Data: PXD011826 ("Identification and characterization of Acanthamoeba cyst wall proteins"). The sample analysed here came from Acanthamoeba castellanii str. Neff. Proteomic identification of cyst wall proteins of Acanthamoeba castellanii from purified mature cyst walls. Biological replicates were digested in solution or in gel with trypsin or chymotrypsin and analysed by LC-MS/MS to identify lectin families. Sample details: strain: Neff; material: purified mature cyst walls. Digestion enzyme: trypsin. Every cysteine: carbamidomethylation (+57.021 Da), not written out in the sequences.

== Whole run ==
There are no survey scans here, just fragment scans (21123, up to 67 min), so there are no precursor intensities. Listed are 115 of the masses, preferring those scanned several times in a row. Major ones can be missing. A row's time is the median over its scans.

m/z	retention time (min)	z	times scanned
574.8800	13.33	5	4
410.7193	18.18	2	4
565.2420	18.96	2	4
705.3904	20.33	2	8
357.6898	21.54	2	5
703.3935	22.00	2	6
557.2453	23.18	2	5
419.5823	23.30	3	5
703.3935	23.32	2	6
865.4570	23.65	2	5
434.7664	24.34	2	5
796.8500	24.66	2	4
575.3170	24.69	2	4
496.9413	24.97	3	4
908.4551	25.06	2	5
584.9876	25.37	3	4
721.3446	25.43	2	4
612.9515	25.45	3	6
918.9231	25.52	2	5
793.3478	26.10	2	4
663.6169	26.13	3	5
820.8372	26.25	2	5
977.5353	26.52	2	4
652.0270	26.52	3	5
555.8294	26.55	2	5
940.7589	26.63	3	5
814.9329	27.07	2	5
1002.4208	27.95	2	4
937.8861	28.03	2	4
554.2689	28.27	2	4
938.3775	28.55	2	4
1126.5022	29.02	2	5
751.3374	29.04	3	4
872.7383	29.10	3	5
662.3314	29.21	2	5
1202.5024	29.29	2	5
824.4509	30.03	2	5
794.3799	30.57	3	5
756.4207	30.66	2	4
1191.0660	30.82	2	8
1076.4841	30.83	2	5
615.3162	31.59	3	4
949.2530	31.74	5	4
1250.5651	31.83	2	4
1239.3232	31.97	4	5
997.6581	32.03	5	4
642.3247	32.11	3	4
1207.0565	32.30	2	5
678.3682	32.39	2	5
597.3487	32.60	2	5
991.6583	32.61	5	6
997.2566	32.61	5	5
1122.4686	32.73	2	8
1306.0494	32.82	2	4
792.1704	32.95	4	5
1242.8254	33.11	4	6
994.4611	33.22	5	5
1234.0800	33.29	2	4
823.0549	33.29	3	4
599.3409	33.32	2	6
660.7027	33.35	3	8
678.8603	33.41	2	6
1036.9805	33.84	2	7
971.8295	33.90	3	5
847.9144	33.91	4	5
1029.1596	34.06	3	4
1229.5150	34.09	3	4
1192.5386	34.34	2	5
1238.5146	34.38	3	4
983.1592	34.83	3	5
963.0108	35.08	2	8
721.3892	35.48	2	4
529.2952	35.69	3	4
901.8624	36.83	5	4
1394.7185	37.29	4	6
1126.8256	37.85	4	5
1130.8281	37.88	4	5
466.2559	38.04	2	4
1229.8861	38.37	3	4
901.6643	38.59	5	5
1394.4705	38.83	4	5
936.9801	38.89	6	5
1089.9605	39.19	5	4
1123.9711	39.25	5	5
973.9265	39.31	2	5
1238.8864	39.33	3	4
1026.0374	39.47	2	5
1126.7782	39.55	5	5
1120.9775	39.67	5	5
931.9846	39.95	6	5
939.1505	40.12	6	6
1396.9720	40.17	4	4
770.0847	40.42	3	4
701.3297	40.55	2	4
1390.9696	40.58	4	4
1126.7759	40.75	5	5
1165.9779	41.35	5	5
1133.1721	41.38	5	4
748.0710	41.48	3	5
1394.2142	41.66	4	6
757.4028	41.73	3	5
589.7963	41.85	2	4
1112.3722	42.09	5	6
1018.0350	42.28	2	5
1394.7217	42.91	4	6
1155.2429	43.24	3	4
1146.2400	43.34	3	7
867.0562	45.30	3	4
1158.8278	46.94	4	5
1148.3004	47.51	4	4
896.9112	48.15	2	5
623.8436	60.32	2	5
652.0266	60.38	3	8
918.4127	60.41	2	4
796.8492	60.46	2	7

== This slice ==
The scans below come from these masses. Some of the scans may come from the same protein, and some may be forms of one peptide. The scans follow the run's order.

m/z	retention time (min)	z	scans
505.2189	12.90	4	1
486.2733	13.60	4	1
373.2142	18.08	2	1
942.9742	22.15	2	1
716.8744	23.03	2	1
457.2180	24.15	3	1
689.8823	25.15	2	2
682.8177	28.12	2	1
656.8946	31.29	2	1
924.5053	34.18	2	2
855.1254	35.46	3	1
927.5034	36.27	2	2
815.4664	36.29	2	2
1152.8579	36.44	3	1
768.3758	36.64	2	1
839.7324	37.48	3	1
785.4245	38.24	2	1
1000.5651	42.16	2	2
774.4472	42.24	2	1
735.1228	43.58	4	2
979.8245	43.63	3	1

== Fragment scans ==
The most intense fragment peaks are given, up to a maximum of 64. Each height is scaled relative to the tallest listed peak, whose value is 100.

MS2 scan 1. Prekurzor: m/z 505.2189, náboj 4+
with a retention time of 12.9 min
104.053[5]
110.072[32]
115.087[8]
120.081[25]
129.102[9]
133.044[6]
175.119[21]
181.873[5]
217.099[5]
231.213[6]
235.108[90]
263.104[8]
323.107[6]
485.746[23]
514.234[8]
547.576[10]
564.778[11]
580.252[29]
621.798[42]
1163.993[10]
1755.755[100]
Matched peaks: 175.119 is y1 +R, 485.746 is y9²⁺, 564.778 is y11²⁺ +SA, 621.798 is y12²⁺ +N, 547.576 is y15³⁺ +TCH, 1755.755 is y16 +D, 263.104 is b2 +DF, 235.108 is a2, 110.072 is immonium H, 120.081 is immonium F, 133.044 is immonium C(cam)
Assignment: DFDTCHNSAAGSHETGRR
How sure: good
Protein: protein acetyllysine N-acetyltransferase (ACA1_153540, L8HF60)

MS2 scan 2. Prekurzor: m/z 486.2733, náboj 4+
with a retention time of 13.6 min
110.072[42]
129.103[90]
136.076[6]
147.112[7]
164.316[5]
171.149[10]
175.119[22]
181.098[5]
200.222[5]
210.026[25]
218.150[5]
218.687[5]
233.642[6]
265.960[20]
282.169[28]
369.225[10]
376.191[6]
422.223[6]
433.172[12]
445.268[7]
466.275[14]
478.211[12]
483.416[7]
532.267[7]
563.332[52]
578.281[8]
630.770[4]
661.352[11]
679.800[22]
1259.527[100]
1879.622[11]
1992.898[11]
Matched peaks: 175.119 is y1 +R, 369.225 is y3 +PP, 466.275 is y4 +P, 233.642 is y4²⁺, 563.332 is y5 +P, 282.169 is y5²⁺, 445.268 is y8²⁺ +PTK, 661.352 is y12²⁺, 422.223 is y15⁴⁺ +VHQ, 129.103 is b2²⁺ +KK, 433.172 is int(PGYD), 110.072 is immonium H, 136.076 is immonium Y
Assignment: KKVHQPGYDPTKPPPPR
How sure: good
Protein: Uncharacterized protein (ACA1_283960, L8H8V2)

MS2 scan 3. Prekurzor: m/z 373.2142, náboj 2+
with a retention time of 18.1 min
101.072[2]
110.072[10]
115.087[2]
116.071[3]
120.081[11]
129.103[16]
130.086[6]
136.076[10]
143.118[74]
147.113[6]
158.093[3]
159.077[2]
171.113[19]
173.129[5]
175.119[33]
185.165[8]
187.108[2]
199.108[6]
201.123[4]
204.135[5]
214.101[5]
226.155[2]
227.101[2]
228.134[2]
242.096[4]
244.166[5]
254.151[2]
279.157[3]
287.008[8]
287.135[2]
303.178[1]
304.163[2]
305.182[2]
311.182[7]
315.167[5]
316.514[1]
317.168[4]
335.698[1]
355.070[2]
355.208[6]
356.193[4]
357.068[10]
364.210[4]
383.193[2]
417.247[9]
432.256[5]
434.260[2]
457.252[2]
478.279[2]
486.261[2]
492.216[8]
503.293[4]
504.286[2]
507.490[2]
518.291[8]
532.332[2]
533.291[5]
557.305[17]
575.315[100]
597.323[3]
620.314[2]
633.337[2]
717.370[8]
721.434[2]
Matched peaks: 175.119 is y1 +R, 304.163 is y2 +E, 417.247 is y3 +L, 518.291 is y4 +T, 575.315 is y5 +G, 171.113 is b2 +GL, 228.134 is b3 +G, 158.093 is y1-NH3, 287.135 is y2-NH3, 557.305 is y5-H2O, 279.157 is y5-H2O²⁺, 335.698 is y6-H2O²⁺, 143.118 is a2, 364.210 is precursor-H2O²⁺, 159.077 is int(GT)
Assignment: GLGTLER
How sure: good
Protein: Universal stress domain containing protein (ACA1_392960, L8H097)

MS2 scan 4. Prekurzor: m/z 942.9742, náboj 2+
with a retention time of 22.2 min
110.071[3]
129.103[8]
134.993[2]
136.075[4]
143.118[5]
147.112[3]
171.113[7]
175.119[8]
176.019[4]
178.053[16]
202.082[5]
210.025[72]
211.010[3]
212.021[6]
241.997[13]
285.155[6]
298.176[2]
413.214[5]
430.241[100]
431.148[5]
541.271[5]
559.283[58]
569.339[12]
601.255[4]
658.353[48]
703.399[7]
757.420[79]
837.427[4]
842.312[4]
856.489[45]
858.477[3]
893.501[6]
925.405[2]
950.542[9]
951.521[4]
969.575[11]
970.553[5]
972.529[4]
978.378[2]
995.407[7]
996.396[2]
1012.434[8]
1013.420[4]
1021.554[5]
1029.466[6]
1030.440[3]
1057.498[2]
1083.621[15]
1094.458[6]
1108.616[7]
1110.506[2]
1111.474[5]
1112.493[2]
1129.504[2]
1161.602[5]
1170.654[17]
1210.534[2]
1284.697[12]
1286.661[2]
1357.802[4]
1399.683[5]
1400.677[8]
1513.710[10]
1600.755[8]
Matched peaks: 175.119 is y1 +R, 430.241 is y4 +PGT, 559.283 is y5 +E, 658.353 is y6 +V, 757.420 is y7 +V, 856.489 is y8 +V, 969.575 is y9 +L, 1083.621 is y10 +N, 1170.654 is y11 +S, 1284.697 is y12 +N, 171.113 is b2 +AV, 285.155 is b3 +N, 601.255 is b6 +SND, 1029.466 is b10, 413.214 is y4-NH3, 541.271 is y5-H2O, 1012.434 is b10-NH3, 1110.506 is b11-H2O, 143.118 is a2, 202.082 is int(NS)
Assignment: AVNSNDNSNLVVVEPGTR
How sure: firm
Protein: 26S proteasome regulatory subunit RPN10 (ACA1_376240, L8HF89)

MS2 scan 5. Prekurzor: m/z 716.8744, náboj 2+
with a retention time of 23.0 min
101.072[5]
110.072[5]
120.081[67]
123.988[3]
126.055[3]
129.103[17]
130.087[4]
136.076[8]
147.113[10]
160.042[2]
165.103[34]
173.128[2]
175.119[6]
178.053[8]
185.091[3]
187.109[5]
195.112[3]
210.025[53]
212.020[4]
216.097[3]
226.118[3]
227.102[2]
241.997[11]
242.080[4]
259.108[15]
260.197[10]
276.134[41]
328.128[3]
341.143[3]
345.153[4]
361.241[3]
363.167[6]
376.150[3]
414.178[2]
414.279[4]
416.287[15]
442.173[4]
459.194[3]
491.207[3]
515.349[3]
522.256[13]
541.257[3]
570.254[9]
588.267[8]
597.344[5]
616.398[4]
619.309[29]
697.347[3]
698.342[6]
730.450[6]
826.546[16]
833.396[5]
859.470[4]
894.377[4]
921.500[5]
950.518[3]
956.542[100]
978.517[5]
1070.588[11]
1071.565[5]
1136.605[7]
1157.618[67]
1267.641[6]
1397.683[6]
Matched peaks: 147.113 is y1 +K, 260.197 is y2 +L, 416.287 is y4 +GV, 616.398 is y6 +TV, 730.450 is y7 +N, 956.542 is y9 +PE, 1070.588 is y10 +N, 1157.618 is y11 +S, 276.134 is b2 +FQ, 363.167 is b3 +S, 129.103 is y1-H2O, 130.087 is y1-NH3, 259.108 is b2-NH3, 345.153 is b3-H2O, 216.097 is int(QS), 227.102 is int(PE), 341.143 is int(NPE), 101.072 is immonium Q, 120.081 is immonium F
Assignment: FQSNPENTVGVLK
How sure: firm
Protein: 26S proteasome regulatory subunit RPN10 (ACA1_376240, L8HF89)

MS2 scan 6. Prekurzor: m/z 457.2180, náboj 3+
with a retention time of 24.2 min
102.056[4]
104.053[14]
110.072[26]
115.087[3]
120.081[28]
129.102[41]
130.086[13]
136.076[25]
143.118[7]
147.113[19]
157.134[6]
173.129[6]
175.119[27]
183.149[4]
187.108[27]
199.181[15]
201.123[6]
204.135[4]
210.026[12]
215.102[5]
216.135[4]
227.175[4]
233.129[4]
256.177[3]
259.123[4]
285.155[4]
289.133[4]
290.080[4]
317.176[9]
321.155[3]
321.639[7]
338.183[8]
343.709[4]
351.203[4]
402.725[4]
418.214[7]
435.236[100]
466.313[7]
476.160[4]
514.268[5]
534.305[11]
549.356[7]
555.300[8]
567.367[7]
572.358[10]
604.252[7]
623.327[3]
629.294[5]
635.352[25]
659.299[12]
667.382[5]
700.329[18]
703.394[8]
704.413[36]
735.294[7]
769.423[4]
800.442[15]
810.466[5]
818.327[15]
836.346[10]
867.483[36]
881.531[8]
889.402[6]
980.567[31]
Matched peaks: 175.119 is y1 +R, 338.183 is y2 +Y, 435.236 is y3 +P, 534.305 is y4 +V, 635.352 is y5 +T, 289.133 is b2 +KC, 604.252 is b4 +EW, 735.294 is b5 +M, 836.346 is b6 +T, 321.155 is y2-NH3, 818.327 is b6-H2O, 476.160 is int(CEW), 102.056 is immonium E, 104.053 is immonium M, 136.076 is immonium Y
Assignment: KCEWMTVPYR
How sure: firm
Protein: Universal stress domain containing protein (ACA1_392960, L8H097)
Probable co-eluting peptide: RVPLTHYLIMK, charge 3, m/z 457.60; its peaks: 147.113 is y1, 256.177 is b2, 466.313 is b4, 667.382 is y5, 867.483 is b7, 980.567 is b8

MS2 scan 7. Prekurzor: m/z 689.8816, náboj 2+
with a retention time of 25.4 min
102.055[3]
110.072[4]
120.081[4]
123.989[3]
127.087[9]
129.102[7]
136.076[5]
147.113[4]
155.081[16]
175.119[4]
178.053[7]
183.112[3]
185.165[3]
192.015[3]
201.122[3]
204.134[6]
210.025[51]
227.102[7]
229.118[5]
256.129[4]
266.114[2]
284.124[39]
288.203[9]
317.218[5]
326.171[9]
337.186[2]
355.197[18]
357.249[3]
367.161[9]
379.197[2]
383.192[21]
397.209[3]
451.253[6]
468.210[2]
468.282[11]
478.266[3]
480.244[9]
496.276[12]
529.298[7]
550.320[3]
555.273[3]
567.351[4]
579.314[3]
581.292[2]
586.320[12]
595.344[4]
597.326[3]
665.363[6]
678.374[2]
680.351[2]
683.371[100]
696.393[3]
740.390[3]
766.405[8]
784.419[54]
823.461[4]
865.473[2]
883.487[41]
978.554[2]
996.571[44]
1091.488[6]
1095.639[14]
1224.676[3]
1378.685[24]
Matched peaks: 147.113 is y1 +K, 204.134 is y2 +G, 317.218 is y3 +I, 529.298 is y5 +PD, 586.320 is y6 +G, 683.371 is y7 +P, 784.419 is y8 +T, 883.487 is y9 +V, 996.571 is y10 +L, 1095.639 is y11 +V, 1224.676 is y12 +E, 155.081 is b2 +GP, 284.124 is b3 +E, 383.192 is b4 +V, 496.276 is b5 +L, 595.344 is b6 +V, 696.393 is b7 +T, 129.102 is y1-H2O, 665.363 is y7-H2O, 766.405 is y8-H2O, 865.473 is y9-H2O, 978.554 is y10-H2O, 266.114 is b3-H2O, 478.266 is b5-H2O, 127.087 is a2, 256.129 is a3, 355.197 is a4, 468.282 is a5, 567.351 is a6, 183.112 is int(VT-H2O), 201.122 is int(VT), 227.102 is int(PE), 229.118 is int(EV), 326.171 is int(PEV), 367.161 is int(PGPD), 480.244 is int(PGPDI), 102.055 is immonium E
Assignment: GPEVLVTPGPDIGK
How sure: firm
Protein: 26S proteasome regulatory subunit RPN10 (ACA1_376240, L8HF89)

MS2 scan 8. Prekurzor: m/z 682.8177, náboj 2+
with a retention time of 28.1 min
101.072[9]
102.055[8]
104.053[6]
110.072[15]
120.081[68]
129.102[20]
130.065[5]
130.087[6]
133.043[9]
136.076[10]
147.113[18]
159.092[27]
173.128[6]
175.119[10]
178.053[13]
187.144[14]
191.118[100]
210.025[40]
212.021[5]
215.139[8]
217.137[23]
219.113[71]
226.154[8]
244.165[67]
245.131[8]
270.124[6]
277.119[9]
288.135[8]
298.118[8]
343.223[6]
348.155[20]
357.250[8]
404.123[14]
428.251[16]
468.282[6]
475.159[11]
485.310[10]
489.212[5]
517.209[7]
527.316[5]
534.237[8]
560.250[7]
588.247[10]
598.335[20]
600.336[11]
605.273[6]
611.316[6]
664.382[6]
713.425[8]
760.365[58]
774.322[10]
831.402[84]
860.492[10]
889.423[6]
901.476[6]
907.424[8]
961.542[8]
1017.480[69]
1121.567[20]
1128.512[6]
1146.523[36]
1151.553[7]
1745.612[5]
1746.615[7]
Matched peaks: 147.113 is y1 +K, 244.165 is y2 +P, 357.250 is y3 +L, 485.310 is y4 +Q, 600.336 is y5 +D, 760.365 is y6 +C, 831.402 is y7 +A, 1017.480 is y8 +W, 1146.523 is y9 +E, 219.113 is b2 +AF, 348.155 is b3 +E, 534.237 is b4 +W, 605.273 is b5 +A, 129.102 is y1-H2O, 130.087 is y1-NH3, 226.154 is y2-H2O, 468.282 is y4-NH3, 1128.512 is y9-H2O, 191.118 is a2, 277.119 is int(FE), 404.123 is int(CDQ), 475.159 is int(ACDQ), 517.209 is int(CDQL), 101.072 is immonium Q, 102.055 is immonium E, 120.081 is immonium F, 133.043 is immonium C(cam), 159.092 is immonium W
Assignment: AFEWACDQLPK
How sure: firm
Protein: Universal stress domain containing protein (ACA1_392960, L8H097)
Probable co-eluting peptide: MICTFSVVPSPK, charge 2, m/z 683.35; its peaks: 245.131 is b2, 428.251 is y4, 527.316 is y5, 860.492 is y8, 961.542 is y9, 1121.567 is y10

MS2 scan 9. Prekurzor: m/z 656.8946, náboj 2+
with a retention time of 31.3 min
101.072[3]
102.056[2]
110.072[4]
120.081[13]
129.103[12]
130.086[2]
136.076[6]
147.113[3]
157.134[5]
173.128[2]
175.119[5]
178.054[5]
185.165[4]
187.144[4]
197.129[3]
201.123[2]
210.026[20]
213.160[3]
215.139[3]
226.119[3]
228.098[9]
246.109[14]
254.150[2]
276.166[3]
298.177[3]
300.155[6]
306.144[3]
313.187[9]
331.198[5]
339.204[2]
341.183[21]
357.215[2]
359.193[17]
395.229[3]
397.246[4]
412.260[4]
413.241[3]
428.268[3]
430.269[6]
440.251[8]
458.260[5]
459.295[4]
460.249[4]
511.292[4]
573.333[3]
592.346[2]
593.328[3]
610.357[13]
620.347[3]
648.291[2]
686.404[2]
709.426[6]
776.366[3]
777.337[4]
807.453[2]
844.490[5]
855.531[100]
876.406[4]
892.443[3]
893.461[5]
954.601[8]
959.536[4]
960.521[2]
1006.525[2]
Matched peaks: 147.113 is y1 +K, 459.295 is y4 +NVV, 855.531 is y8, 428.268 is y8²⁺, 954.601 is y9 +V, 246.109 is b3 +SGT, 359.193 is b4 +L, 458.260 is b5 +V, 129.103 is y1-H2O, 130.086 is y1-NH3, 228.098 is b3-H2O, 341.183 is b4-H2O, 440.251 is b5-H2O, 331.198 is a4, 430.269 is a5, 173.128 is int(SI-CO), 185.165 is int(LV-CO), 187.144 is int(TL-CO), 197.129 is int(VP), 201.123 is int(SI), 213.160 is int(LV), 215.139 is int(TL), 298.177 is int(PSI), 313.187 is int(VNV), 397.246 is int(LVPS), 511.292 is int(PSIVN), 610.357 is int(PSIVNV)
Assignment: SGTLVPSIVNVVK
How sure: good
Protein: V-type proton ATPase subunit a (ACA1_175060, L8HHZ1)

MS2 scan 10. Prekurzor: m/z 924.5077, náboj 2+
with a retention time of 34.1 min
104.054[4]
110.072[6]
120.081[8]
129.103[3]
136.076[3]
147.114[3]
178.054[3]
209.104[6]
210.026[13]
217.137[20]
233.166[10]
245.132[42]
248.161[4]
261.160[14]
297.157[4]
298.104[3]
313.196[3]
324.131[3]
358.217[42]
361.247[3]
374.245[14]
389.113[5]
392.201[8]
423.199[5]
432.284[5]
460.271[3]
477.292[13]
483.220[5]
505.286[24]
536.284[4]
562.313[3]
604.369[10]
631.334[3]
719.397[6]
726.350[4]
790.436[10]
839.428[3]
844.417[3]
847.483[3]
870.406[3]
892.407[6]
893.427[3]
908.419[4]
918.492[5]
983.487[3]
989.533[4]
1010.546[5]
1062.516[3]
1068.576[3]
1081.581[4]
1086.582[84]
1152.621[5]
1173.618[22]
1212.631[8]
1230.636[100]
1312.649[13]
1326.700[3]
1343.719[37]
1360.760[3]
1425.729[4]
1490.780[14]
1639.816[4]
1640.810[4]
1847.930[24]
Matched peaks: 147.114 is y1 +K, 248.161 is y2 +T, 361.247 is y3 +L, 432.284 is y4 +A, 604.369 is y6 +TA, 719.397 is y7 +D, 790.436 is y8 +A, 918.492 is y9 +Q, 989.533 is y10 +A, 1086.582 is y11 +P, 1173.618 is y12 +S, 1230.636 is y13 +G, 1343.719 is y14 +I, 1490.780 is y15 +F, 245.132 is b2 +MI, 358.217 is b3 +L, 505.286 is b4 +F, 129.103 is y1-H2O, 1068.576 is y11-H2O, 1212.631 is y13-H2O, 1326.700 is y14-NH3, 217.137 is a2, 477.292 is a4, 233.166 is int(LF-CO), 261.160 is int(LF), 297.157 is int(PAQ), 374.245 is int(ILF), 483.220 is int(PAQAD), 104.054 is immonium M, 120.081 is immonium F
Assignment: MILFIGSPAQADTAALTK
How sure: good
Protein: 26S proteasome regulatory subunit RPN10 (ACA1_376240, L8HF89)

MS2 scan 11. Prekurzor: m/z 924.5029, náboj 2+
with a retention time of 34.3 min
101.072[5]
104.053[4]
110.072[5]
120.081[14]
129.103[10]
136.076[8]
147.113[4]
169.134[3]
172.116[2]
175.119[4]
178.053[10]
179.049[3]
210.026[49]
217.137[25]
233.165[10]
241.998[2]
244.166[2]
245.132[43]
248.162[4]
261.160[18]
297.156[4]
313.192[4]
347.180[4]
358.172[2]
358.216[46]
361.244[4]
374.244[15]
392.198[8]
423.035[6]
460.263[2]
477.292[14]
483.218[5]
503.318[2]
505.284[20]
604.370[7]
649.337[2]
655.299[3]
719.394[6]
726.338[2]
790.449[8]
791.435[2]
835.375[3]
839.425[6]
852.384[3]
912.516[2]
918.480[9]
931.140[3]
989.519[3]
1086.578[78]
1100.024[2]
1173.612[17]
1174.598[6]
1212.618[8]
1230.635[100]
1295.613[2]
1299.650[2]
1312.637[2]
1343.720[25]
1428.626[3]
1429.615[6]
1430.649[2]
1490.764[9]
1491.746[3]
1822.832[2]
The same precursor as scan 10 and at about the same time. The peaks in common include scan 10's y6, y7, y9, y10, y11, y12, y13 and y14.
Matched peaks: 147.113 is y1 +K, 248.162 is y2 +T, 361.244 is y3 +L, 503.318 is y5 +AA, 604.370 is y6 +T, 719.394 is y7 +D, 918.480 is y9 +QA, 989.519 is y10 +A, 1086.578 is y11 +P, 1173.612 is y12 +S, 1230.635 is y13 +G, 1343.720 is y14 +I, 245.132 is b2 +MI, 358.216 is b3 +L, 505.284 is b4 +F, 129.103 is y1-H2O, 1212.618 is y13-H2O, 217.137 is a2, 477.292 is a4, 233.165 is int(LF-CO), 261.160 is int(LF), 297.156 is int(PAQ), 374.244 is int(ILF), 483.218 is int(PAQAD), 101.072 is immonium Q, 104.053 is immonium M, 120.081 is immonium F
Assignment: MILFIGSPAQADTAALTK
How sure: firm
Protein: 26S proteasome regulatory subunit RPN10 (ACA1_376240, L8HF89)

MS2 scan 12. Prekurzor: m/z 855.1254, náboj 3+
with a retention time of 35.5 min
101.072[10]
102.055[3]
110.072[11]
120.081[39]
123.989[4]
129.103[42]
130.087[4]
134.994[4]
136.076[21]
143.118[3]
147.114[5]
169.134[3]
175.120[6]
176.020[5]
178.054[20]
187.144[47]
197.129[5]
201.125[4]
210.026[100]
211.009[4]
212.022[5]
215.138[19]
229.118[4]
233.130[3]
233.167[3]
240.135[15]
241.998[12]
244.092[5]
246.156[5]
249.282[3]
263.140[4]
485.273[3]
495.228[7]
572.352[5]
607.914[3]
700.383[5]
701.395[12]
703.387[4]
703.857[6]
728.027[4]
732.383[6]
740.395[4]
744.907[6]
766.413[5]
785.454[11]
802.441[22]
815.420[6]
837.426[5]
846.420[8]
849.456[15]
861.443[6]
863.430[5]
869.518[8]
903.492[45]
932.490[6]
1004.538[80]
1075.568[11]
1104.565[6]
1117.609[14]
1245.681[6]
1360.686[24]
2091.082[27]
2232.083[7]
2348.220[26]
Matched peaks: 175.120 is y1 +R, 246.156 is y2 +A, 572.352 is y5 +VNI, 701.395 is y6 +E, 802.441 is y7 +T, 903.492 is y8 +T, 1004.538 is y9 +T, 1117.609 is y10 +I, 1245.681 is y11 +Q, 1360.686 is y12 +D, 744.907 is y13²⁺ +K, 932.490 is y16²⁺ +DFI, 215.138 is b2 +TI, 700.383 is b6, 815.420 is b7 +D, 1075.568 is b9 +FI, 2091.082 is b18, 197.129 is b2-H2O, 187.144 is a2, 849.456 is precursor-NH3³⁺, 201.125 is int(DL-CO), 229.118 is int(DL), 244.092 is int(DQ), 485.273 is int(IKDQ), 101.072 is immonium Q, 102.055 is immonium E, 120.081 is immonium F
Assignment: TIEKDLDFIKDQITTTEVNIAR
How sure: firm
Protein: Prefoldin subunit 3 (ACA1_198850, L8H2E2)

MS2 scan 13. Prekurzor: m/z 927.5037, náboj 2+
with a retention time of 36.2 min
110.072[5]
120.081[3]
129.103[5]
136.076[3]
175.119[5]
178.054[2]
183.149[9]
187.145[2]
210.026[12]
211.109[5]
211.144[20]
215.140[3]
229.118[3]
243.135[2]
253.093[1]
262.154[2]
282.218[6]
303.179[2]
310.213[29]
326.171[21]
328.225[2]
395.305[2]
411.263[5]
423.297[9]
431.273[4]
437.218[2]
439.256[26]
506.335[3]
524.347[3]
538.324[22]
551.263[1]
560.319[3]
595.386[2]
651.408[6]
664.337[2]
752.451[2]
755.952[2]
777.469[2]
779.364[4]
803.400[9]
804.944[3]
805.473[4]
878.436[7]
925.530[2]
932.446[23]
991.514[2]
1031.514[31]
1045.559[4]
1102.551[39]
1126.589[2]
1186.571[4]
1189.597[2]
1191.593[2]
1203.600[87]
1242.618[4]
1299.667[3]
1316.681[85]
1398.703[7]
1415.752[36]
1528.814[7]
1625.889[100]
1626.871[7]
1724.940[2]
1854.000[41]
Matched peaks: 175.119 is y1 +R, 303.179 is y2 +Q, 431.273 is y3 +K, 560.319 is y4 +E, 803.400 is y6 +NE, 932.446 is y7 +E, 1031.514 is y8 +V, 1102.551 is y9 +A, 1203.600 is y10 +T, 1316.681 is y11 +I, 1415.752 is y12 +V, 1625.889 is y14 +PL, 229.118 is b2 +(ac)-SV, 326.171 is b3 +P, 439.256 is b4 +L, 538.324 is b5 +V, 651.408 is b6 +I, 752.451 is b7 +T, 1186.571 is y10-NH3, 1299.667 is y11-NH3, 211.109 is b2-H2O, 411.263 is a4, 1854.000 is precursor, 183.149 is int(PL-CO), 187.145 is int(IT-CO), 211.144 is int(PL), 215.140 is int(IT), 310.213 is int(VPL), 423.297 is int(PLVI), 524.347 is int(PLVIT), 595.386 is int(PLVITA)
Assignment: (ac)-SVPLVITAVENEEKQR
How sure: firm
Protein: Universal stress domain containing protein (ACA1_392960, L8H097)

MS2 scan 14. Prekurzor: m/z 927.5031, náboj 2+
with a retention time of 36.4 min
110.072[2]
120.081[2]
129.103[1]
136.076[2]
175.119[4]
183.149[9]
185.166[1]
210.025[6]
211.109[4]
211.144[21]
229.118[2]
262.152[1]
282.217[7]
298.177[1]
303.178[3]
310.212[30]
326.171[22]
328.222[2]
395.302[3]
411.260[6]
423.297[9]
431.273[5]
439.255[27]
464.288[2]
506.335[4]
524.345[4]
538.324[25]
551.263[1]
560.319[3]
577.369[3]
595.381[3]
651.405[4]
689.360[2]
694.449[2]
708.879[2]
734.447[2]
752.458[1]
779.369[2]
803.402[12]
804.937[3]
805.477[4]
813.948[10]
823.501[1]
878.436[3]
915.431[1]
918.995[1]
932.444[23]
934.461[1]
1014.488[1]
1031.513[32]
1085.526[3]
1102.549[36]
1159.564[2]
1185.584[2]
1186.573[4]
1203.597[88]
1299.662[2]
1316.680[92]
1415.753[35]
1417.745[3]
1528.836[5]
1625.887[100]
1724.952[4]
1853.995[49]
Same precursor as scan 13 and at about the same time. Recurring here: scan 13's y6, y7, y8, y9, y10, y11, y12 and y14.
Matched peaks: 175.119 is y1 +R, 303.178 is y2 +Q, 431.273 is y3 +K, 560.319 is y4 +E, 689.360 is y5 +E, 803.402 is y6 +N, 932.444 is y7 +E, 1031.513 is y8 +V, 1102.549 is y9 +A, 1203.597 is y10 +T, 1316.680 is y11 +I, 1415.753 is y12 +V, 1528.836 is y13 +L, 1625.887 is y14 +P, 1724.952 is y15 +V, 229.118 is b2 +(ac)-SV, 326.171 is b3 +P, 439.255 is b4 +L, 538.324 is b5 +V, 651.405 is b6 +I, 752.458 is b7 +T, 823.501 is b8 +A, 1014.488 is y8-NH3, 1085.526 is y9-NH3, 1185.584 is y10-H2O, 1186.573 is y10-NH3, 1299.662 is y11-NH3, 804.937 is y14-NH3²⁺, 211.109 is b2-H2O, 734.447 is b7-H2O, 805.477 is b8-H2O, 298.177 is a3, 411.260 is a4, 918.995 is precursor-NH3²⁺, 1853.995 is precursor, 183.149 is int(PL-CO), 211.144 is int(PL), 310.212 is int(VPL), 423.297 is int(PLVI), 524.345 is int(PLVIT), 595.381 is int(PLVITA)
Assignment: (ac)-SVPLVITAVENEEKQR
How sure: firm
Protein: Universal stress domain containing protein (ACA1_392960, L8H097)

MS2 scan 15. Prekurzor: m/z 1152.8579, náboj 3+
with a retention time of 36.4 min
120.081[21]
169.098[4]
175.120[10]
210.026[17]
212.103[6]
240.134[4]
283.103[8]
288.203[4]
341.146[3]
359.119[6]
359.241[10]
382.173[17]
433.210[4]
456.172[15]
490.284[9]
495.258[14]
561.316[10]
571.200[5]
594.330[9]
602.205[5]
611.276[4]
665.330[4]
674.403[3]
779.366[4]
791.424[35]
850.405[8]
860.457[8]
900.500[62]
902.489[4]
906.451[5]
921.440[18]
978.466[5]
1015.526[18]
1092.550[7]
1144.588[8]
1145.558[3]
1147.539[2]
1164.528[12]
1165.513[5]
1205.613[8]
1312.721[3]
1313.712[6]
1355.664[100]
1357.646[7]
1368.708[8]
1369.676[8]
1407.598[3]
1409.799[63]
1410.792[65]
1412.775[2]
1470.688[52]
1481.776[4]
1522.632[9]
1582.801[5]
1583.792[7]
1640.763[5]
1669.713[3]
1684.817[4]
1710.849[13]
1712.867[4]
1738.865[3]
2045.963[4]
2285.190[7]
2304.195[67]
Matched peaks: 175.120 is y1 +R, 288.203 is y2 +I, 359.241 is y3 +A, 490.284 is y4 +M, 561.316 is y5 +A, 674.403 is y6 +L, 900.500 is y8 +PE, 1015.526 is y9 +D, 1355.664 is y12 +PNE, 1470.688 is y13 +D, 1583.792 is y14 +I, 169.098 is b2 +AP, 240.134 is b3 +A, 665.330 is b8, 779.366 is b10 +GG, 850.405 is b11 +A, 921.440 is b12 +A, 978.466 is b13 +G, 1164.528 is b15 +GE, 1407.598 is b18 +GGE, 1522.632 is b19 +D, 1669.713 is b20 +F, 212.103 is int(PN), 341.146 is int(PNE), 359.119 is int(NED), 433.210 is int(FGID), 456.172 is int(DPNE), 120.081 is immonium F
Assignment: APAPAGAEGGAAGGEGGEDFFGIDPNEDPELAMAIR
How sure: firm
Protein: 26S proteasome regulatory subunit RPN10 (ACA1_376240, L8HF89)

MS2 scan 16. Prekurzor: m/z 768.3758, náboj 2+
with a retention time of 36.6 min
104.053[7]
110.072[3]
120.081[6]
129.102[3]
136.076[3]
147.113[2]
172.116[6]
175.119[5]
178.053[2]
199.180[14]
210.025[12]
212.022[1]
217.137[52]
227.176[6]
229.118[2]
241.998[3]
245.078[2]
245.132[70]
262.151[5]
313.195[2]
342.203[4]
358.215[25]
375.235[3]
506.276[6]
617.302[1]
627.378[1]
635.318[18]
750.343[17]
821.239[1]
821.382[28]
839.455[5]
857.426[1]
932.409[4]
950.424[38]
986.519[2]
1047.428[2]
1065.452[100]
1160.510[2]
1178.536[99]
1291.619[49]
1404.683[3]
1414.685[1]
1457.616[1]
Matched peaks: 175.119 is y1 +R, 262.151 is y2 +S, 375.235 is y3 +L, 506.276 is y4 +M, 635.318 is y5 +E, 750.343 is y6 +D, 821.382 is y7 +A, 950.424 is y8 +E, 1065.452 is y9 +D, 1178.536 is y10 +L, 1291.619 is y11 +I, 245.132 is b2 +ML, 358.215 is b3 +I, 617.302 is y5-H2O, 932.409 is y8-H2O, 217.137 is a2, 199.180 is int(LI-CO), 227.176 is int(LI), 229.118 is int(LD), 245.078 is int(DE), 342.203 is int(ILD), 104.053 is immonium M
Assignment: MLILDEADEMLSR
How sure: firm
Protein: RNA helicase (ACA1_266080, L8H2B8)

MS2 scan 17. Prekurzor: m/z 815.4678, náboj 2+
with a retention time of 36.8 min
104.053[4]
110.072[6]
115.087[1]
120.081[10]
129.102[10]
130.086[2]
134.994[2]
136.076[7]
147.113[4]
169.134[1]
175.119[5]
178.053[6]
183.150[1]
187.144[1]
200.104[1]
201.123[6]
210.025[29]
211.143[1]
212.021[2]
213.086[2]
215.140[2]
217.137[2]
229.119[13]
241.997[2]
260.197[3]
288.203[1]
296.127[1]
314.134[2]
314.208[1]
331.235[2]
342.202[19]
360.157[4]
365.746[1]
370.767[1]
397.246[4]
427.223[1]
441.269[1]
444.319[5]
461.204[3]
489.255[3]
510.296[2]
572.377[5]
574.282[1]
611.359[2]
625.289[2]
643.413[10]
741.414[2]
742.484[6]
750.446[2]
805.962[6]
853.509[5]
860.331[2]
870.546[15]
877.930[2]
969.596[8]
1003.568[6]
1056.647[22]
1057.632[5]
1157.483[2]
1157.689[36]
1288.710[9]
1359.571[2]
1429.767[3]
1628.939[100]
Matched peaks: 147.113 is y1 +K, 260.197 is y2 +L, 331.235 is y3 +A, 444.319 is y4 +L, 572.377 is y5 +Q, 643.413 is y6 +A, 742.484 is y7 +V, 870.546 is y8 +Q, 1056.647 is y10 +SV, 1157.689 is y11 +T, 229.119 is b2 +ID, 342.202 is b3 +L, 129.102 is y1-H2O, 130.086 is y1-NH3, 853.509 is y8-NH3, 201.123 is a2, 314.208 is a3, 200.104 is int(AQ), 360.157 is int(DLM), 461.204 is int(DLMT), 104.053 is immonium M
Assignment: IDLMTSVQVAQLALK
How sure: firm
Protein: 26S proteasome regulatory subunit RPN10 (ACA1_376240, L8HF89)

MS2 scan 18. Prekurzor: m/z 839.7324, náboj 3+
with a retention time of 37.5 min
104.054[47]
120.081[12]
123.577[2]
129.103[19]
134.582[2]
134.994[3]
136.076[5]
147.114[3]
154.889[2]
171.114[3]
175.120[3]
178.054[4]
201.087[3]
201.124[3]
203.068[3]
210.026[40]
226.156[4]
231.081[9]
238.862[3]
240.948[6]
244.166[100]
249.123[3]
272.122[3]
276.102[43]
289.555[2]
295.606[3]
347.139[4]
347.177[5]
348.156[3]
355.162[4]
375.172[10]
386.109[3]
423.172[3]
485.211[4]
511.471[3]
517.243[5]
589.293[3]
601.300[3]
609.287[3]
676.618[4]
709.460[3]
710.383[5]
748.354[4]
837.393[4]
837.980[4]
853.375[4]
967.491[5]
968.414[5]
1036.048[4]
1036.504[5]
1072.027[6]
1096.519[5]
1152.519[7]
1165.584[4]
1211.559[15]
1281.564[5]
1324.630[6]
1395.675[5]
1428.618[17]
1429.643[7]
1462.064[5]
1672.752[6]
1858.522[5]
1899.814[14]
Matched peaks: 147.114 is y1 +K, 244.166 is y2 +P, 710.383 is y6, 1096.519 is y9 +QEE, 1211.559 is y10 +D, 1324.630 is y11 +L, 1395.675 is y12 +A, 1036.504 is y18²⁺, 1072.027 is y19²⁺ +A, 276.102 is b3 +SGM, 375.172 is b4 +V, 517.243 is b6 +AA, 129.103 is y1-H2O, 226.156 is y2-H2O, 347.177 is y6-NH3²⁺, 171.114 is int(VA), 201.087 is int(AE), 201.124 is int(TV), 272.122 is int(AAE), 348.156 is int(FEA), 104.054 is immonium M, 120.081 is immonium F
Assignment: SGMVAAETVFEALDQEEHTIDPK
How sure: firm
Protein: Electron transfer flavoprotein-ubiquinone oxidoreductase (ACA1_052640, L8H783)

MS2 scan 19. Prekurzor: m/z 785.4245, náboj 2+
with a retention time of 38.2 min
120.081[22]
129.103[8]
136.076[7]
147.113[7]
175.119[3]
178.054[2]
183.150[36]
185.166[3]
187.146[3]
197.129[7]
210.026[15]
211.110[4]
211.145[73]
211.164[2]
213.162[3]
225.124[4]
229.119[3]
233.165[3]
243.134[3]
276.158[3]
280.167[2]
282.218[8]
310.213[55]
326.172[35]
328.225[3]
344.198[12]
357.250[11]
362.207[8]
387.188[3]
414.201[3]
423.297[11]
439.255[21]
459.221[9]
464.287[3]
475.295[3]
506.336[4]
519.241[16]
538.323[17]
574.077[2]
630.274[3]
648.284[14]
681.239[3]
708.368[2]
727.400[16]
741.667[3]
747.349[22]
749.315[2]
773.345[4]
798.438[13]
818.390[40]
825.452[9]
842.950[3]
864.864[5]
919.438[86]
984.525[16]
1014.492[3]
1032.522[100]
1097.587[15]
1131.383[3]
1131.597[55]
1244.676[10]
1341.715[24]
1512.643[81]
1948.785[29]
Against scan 14, the neutral mass is about 284.16 Da lighter. Shared peaks include scan 14's b2, b3, b4 and b5. Shifted by that mass: that scan's y3 to 147.113 (y1 here), y4 to 276.158 (y2 here), y6 to 519.241 (y4 here), y7 to 648.284 (y5 here), y8 to 747.349 (y6 here).
Matched peaks: 147.113 is y1 +K, 276.158 is y2 +E, 519.241 is y4 +NE, 648.284 is y5 +E, 747.349 is y6 +V, 818.390 is y7 +A, 919.438 is y8 +T, 1032.522 is y9 +I, 1131.597 is y10 +V, 1244.676 is y11 +L, 229.119 is b2 +(ac)-SV, 326.172 is b3 +P, 439.255 is b4 +L, 538.323 is b5 +V, 129.103 is y1-H2O, 387.188 is y3-H2O, 630.274 is y5-H2O, 211.110 is b2-H2O, 183.150 is int(PL-CO), 185.166 is int(LV-CO), 197.129 is int(VP), 211.145 is int(PL), 213.162 is int(LV), 310.213 is int(VPL), 414.201 is int(AVEN), 423.297 is int(PLVI)
Assignment: (ac)-SVPLVITAVENEEK
How sure: firm
Protein: Universal stress domain containing protein (ACA1_392960, L8H097)

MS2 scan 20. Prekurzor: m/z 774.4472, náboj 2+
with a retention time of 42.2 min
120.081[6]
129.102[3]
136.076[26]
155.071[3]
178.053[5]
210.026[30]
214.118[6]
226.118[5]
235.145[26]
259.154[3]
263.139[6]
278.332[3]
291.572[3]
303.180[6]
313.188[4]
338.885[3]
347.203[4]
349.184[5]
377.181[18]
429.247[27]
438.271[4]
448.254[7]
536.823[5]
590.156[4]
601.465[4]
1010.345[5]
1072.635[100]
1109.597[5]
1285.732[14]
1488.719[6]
Matched peaks: 1072.635 is y9, 536.823 is y9²⁺, 1285.732 is y12 +GGV, 263.139 is b2 +YV, 377.181 is b4 +GG, 129.102 is y1-H2O, 235.145 is a2, 349.184 is a4, 214.118 is int(VGG), 226.118 is int(PQ), 313.188 is int(VGGV), 438.271 is int(PQVL), 120.081 is immonium F, 136.076 is immonium Y
Assignment: YVGGVPQVLLDFIK
How sure: tentative
Protein: Serpin, putative (ACA1_071580, L8HGH0), if the peptide is right

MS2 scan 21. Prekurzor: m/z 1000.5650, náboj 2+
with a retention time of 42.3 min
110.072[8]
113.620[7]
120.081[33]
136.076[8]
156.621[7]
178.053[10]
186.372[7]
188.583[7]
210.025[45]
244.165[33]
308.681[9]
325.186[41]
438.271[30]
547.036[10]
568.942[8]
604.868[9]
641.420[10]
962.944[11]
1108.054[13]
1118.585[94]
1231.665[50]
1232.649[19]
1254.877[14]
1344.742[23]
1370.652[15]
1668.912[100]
Matched peaks: 244.165 is y2 +PK, 1118.585 is y11, 1231.665 is y12 +L, 1344.742 is y13 +L, 1668.912 is y17, 325.186 is int(NLP), 438.271 is int(INLP), 120.081 is immonium F
Assignment: LAFPGGLLLGDSAGFINLPK
How sure: good
Protein: Electron transfer flavoprotein-ubiquinone oxidoreductase (ACA1_052640, L8H783)

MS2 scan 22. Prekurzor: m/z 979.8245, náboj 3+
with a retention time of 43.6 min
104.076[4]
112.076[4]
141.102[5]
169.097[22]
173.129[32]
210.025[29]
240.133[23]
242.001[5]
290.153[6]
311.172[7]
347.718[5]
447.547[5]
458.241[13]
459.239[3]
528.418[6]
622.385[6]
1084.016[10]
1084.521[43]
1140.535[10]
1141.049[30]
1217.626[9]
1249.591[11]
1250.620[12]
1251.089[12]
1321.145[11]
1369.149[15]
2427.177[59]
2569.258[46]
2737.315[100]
Matched peaks: 1217.626 is y11, 1084.016 is y19²⁺, 2427.177 is y21 +FI, 1249.591 is y22²⁺ +A, 2569.258 is y23 +A, 2737.315 is y25 +PA, 173.129 is a2, 141.102 is int(PA-CO), 169.097 is int(PA), 240.133 is int(PAA), 311.172 is int(PAAA), 458.241 is int(PAAAF)
Assignment: SIPAAAFIEDVEAFMKNEESAEAALKR
How sure: tentative
Protein: Prefoldin subunit 3 (ACA1_198850, L8H2E2), if the peptide is right

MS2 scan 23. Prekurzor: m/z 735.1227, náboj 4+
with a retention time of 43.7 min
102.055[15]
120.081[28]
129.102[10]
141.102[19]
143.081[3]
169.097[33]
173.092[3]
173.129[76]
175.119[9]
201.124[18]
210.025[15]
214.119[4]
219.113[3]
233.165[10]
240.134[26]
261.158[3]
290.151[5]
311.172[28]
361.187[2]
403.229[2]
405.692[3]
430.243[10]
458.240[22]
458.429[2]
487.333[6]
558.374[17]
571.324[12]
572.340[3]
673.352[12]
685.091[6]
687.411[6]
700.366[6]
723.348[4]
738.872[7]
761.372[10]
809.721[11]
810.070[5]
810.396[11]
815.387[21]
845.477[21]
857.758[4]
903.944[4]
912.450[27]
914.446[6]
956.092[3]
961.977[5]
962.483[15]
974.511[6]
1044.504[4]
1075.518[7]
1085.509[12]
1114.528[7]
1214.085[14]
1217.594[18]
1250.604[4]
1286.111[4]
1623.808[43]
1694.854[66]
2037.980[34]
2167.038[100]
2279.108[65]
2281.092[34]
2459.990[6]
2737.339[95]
Matched peaks: 175.119 is y1 +R, 487.333 is y4 +ALK, 558.374 is y5 +A, 687.411 is y6 +E, 845.477 is y8 +SA, 974.511 is y9 +E, 1217.594 is y11 +NE, 673.352 is y12²⁺ +K, 738.872 is y13²⁺ +M, 1623.808 is y14 +F, 1694.854 is y15 +A, 912.450 is y16²⁺ +E, 961.977 is y17²⁺ +V, 2037.980 is y18 +D, 2167.038 is y19 +E, 1214.085 is y21²⁺ +FI, 809.721 is y21³⁺, 2737.339 is y25, 685.091 is y25⁴⁺, 201.124 is b2 +SI, 903.944 is y16-NH3²⁺, 1075.518 is y19-NH3²⁺, 173.129 is a2, 141.102 is int(PA-CO), 143.081 is int(AA), 169.097 is int(PA), 214.119 is int(AAA), 219.113 is int(AF), 233.165 is int(FI-CO), 240.134 is int(PAA), 261.158 is int(FI), 290.151 is int(AAF), 311.172 is int(PAAA), 361.187 is int(AAAF), 403.229 is int(AAFI), 458.240 is int(PAAAF), 571.324 is int(PAAAFI), 102.055 is immonium E, 120.081 is immonium F
Assignment: SIPAAAFIEDVEAFMKNEESAEAALKR
How sure: firm
Protein: Prefoldin subunit 3 (ACA1_198850, L8H2E2)

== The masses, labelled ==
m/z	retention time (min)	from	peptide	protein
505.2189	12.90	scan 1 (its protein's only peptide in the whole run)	DFDTCHNSAAGSHETGRR	protein acetyllysine N-acetyltransferase (L8HF60) (rests on one peptide)
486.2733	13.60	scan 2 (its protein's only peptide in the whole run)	KKVHQPGYDPTKPPPPR	Uncharacterized protein (L8H8V2) (rests on one peptide)
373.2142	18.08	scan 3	GLGTLER	Universal stress domain containing protein (L8H097)
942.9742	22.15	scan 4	AVNSNDNSNLVVVEPGTR	26S proteasome regulatory subunit RPN10 (L8HF89)
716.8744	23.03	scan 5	FQSNPENTVGVLK	26S proteasome regulatory subunit RPN10 (L8HF89)
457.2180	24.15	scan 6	KCEWMTVPYR	Universal stress domain containing protein (L8H097)
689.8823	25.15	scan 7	GPEVLVTPGPDIGK	26S proteasome regulatory subunit RPN10 (L8HF89)
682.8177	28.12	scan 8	AFEWACDQLPK	Universal stress domain containing protein (L8H097)
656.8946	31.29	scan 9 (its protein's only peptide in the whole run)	SGTLVPSIVNVVK	V-type proton ATPase subunit a (L8HHZ1) (rests on one peptide)
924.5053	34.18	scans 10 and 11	MILFIGSPAQADTAALTK	26S proteasome regulatory subunit RPN10 (L8HF89)
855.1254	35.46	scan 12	TIEKDLDFIKDQITTTEVNIAR	Prefoldin subunit 3 (L8H2E2)
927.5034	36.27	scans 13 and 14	(ac)-SVPLVITAVENEEKQR	Universal stress domain containing protein (L8H097)
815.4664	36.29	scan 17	IDLMTSVQVAQLALK	26S proteasome regulatory subunit RPN10 (L8HF89)
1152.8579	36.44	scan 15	APAPAGAEGGAAGGEGGEDFFGIDPNEDPELAMAIR	26S proteasome regulatory subunit RPN10 (L8HF89)
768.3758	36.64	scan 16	MLILDEADEMLSR	RNA helicase (L8H2B8)
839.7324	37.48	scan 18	SGMVAAETVFEALDQEEHTIDPK	Electron transfer flavoprotein-ubiquinone oxidoreductase (L8H783)
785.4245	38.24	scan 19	(ac)-SVPLVITAVENEEK	Universal stress domain containing protein (L8H097)
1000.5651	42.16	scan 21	LAFPGGLLLGDSAGFINLPK	Electron transfer flavoprotein-ubiquinone oxidoreductase (L8H783)
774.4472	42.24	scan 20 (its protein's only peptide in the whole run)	YVGGVPQVLLDFIK (uncertain)	Serpin, putative (L8HGH0), if the peptide is right (rests on one peptide)
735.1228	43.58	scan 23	SIPAAAFIEDVEAFMKNEESAEAALKR	Prefoldin subunit 3 (L8H2E2)
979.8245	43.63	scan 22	SIPAAAFIEDVEAFMKNEESAEAALKR (uncertain)	Prefoldin subunit 3 (L8H2E2), if the peptide is right

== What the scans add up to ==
- Scans 3, 6, 8, 13, 14 and 19: 5 peptides of Universal stress domain containing protein (ACA1_392960, L8H097). These scans cover residues 2-17, 41-51, 112-121 and 148-154 of its 177 residues.
- Scans 4, 5, 7, 10, 11, 15 and 17: 6 peptides of 26S proteasome regulatory subunit RPN10 (ACA1_376240, L8HF89). These scans cover residues 16-28, 32-45, 59-73, 84-101, 134-151 and 166-201 of its 346 residues.
- Scans 12 and 23: 2 peptides of Prefoldin subunit 3 (ACA1_198850, L8H2E2). These scans cover residues 11-37 and 140-161 of its 176 residues. Scan 22 may belong here too.
- Scans 18 and 21: 2 peptides of Electron transfer flavoprotein-ubiquinone oxidoreductase (ACA1_052640, L8H783). These scans cover residues 380-399 and 409-431 of its 606 residues.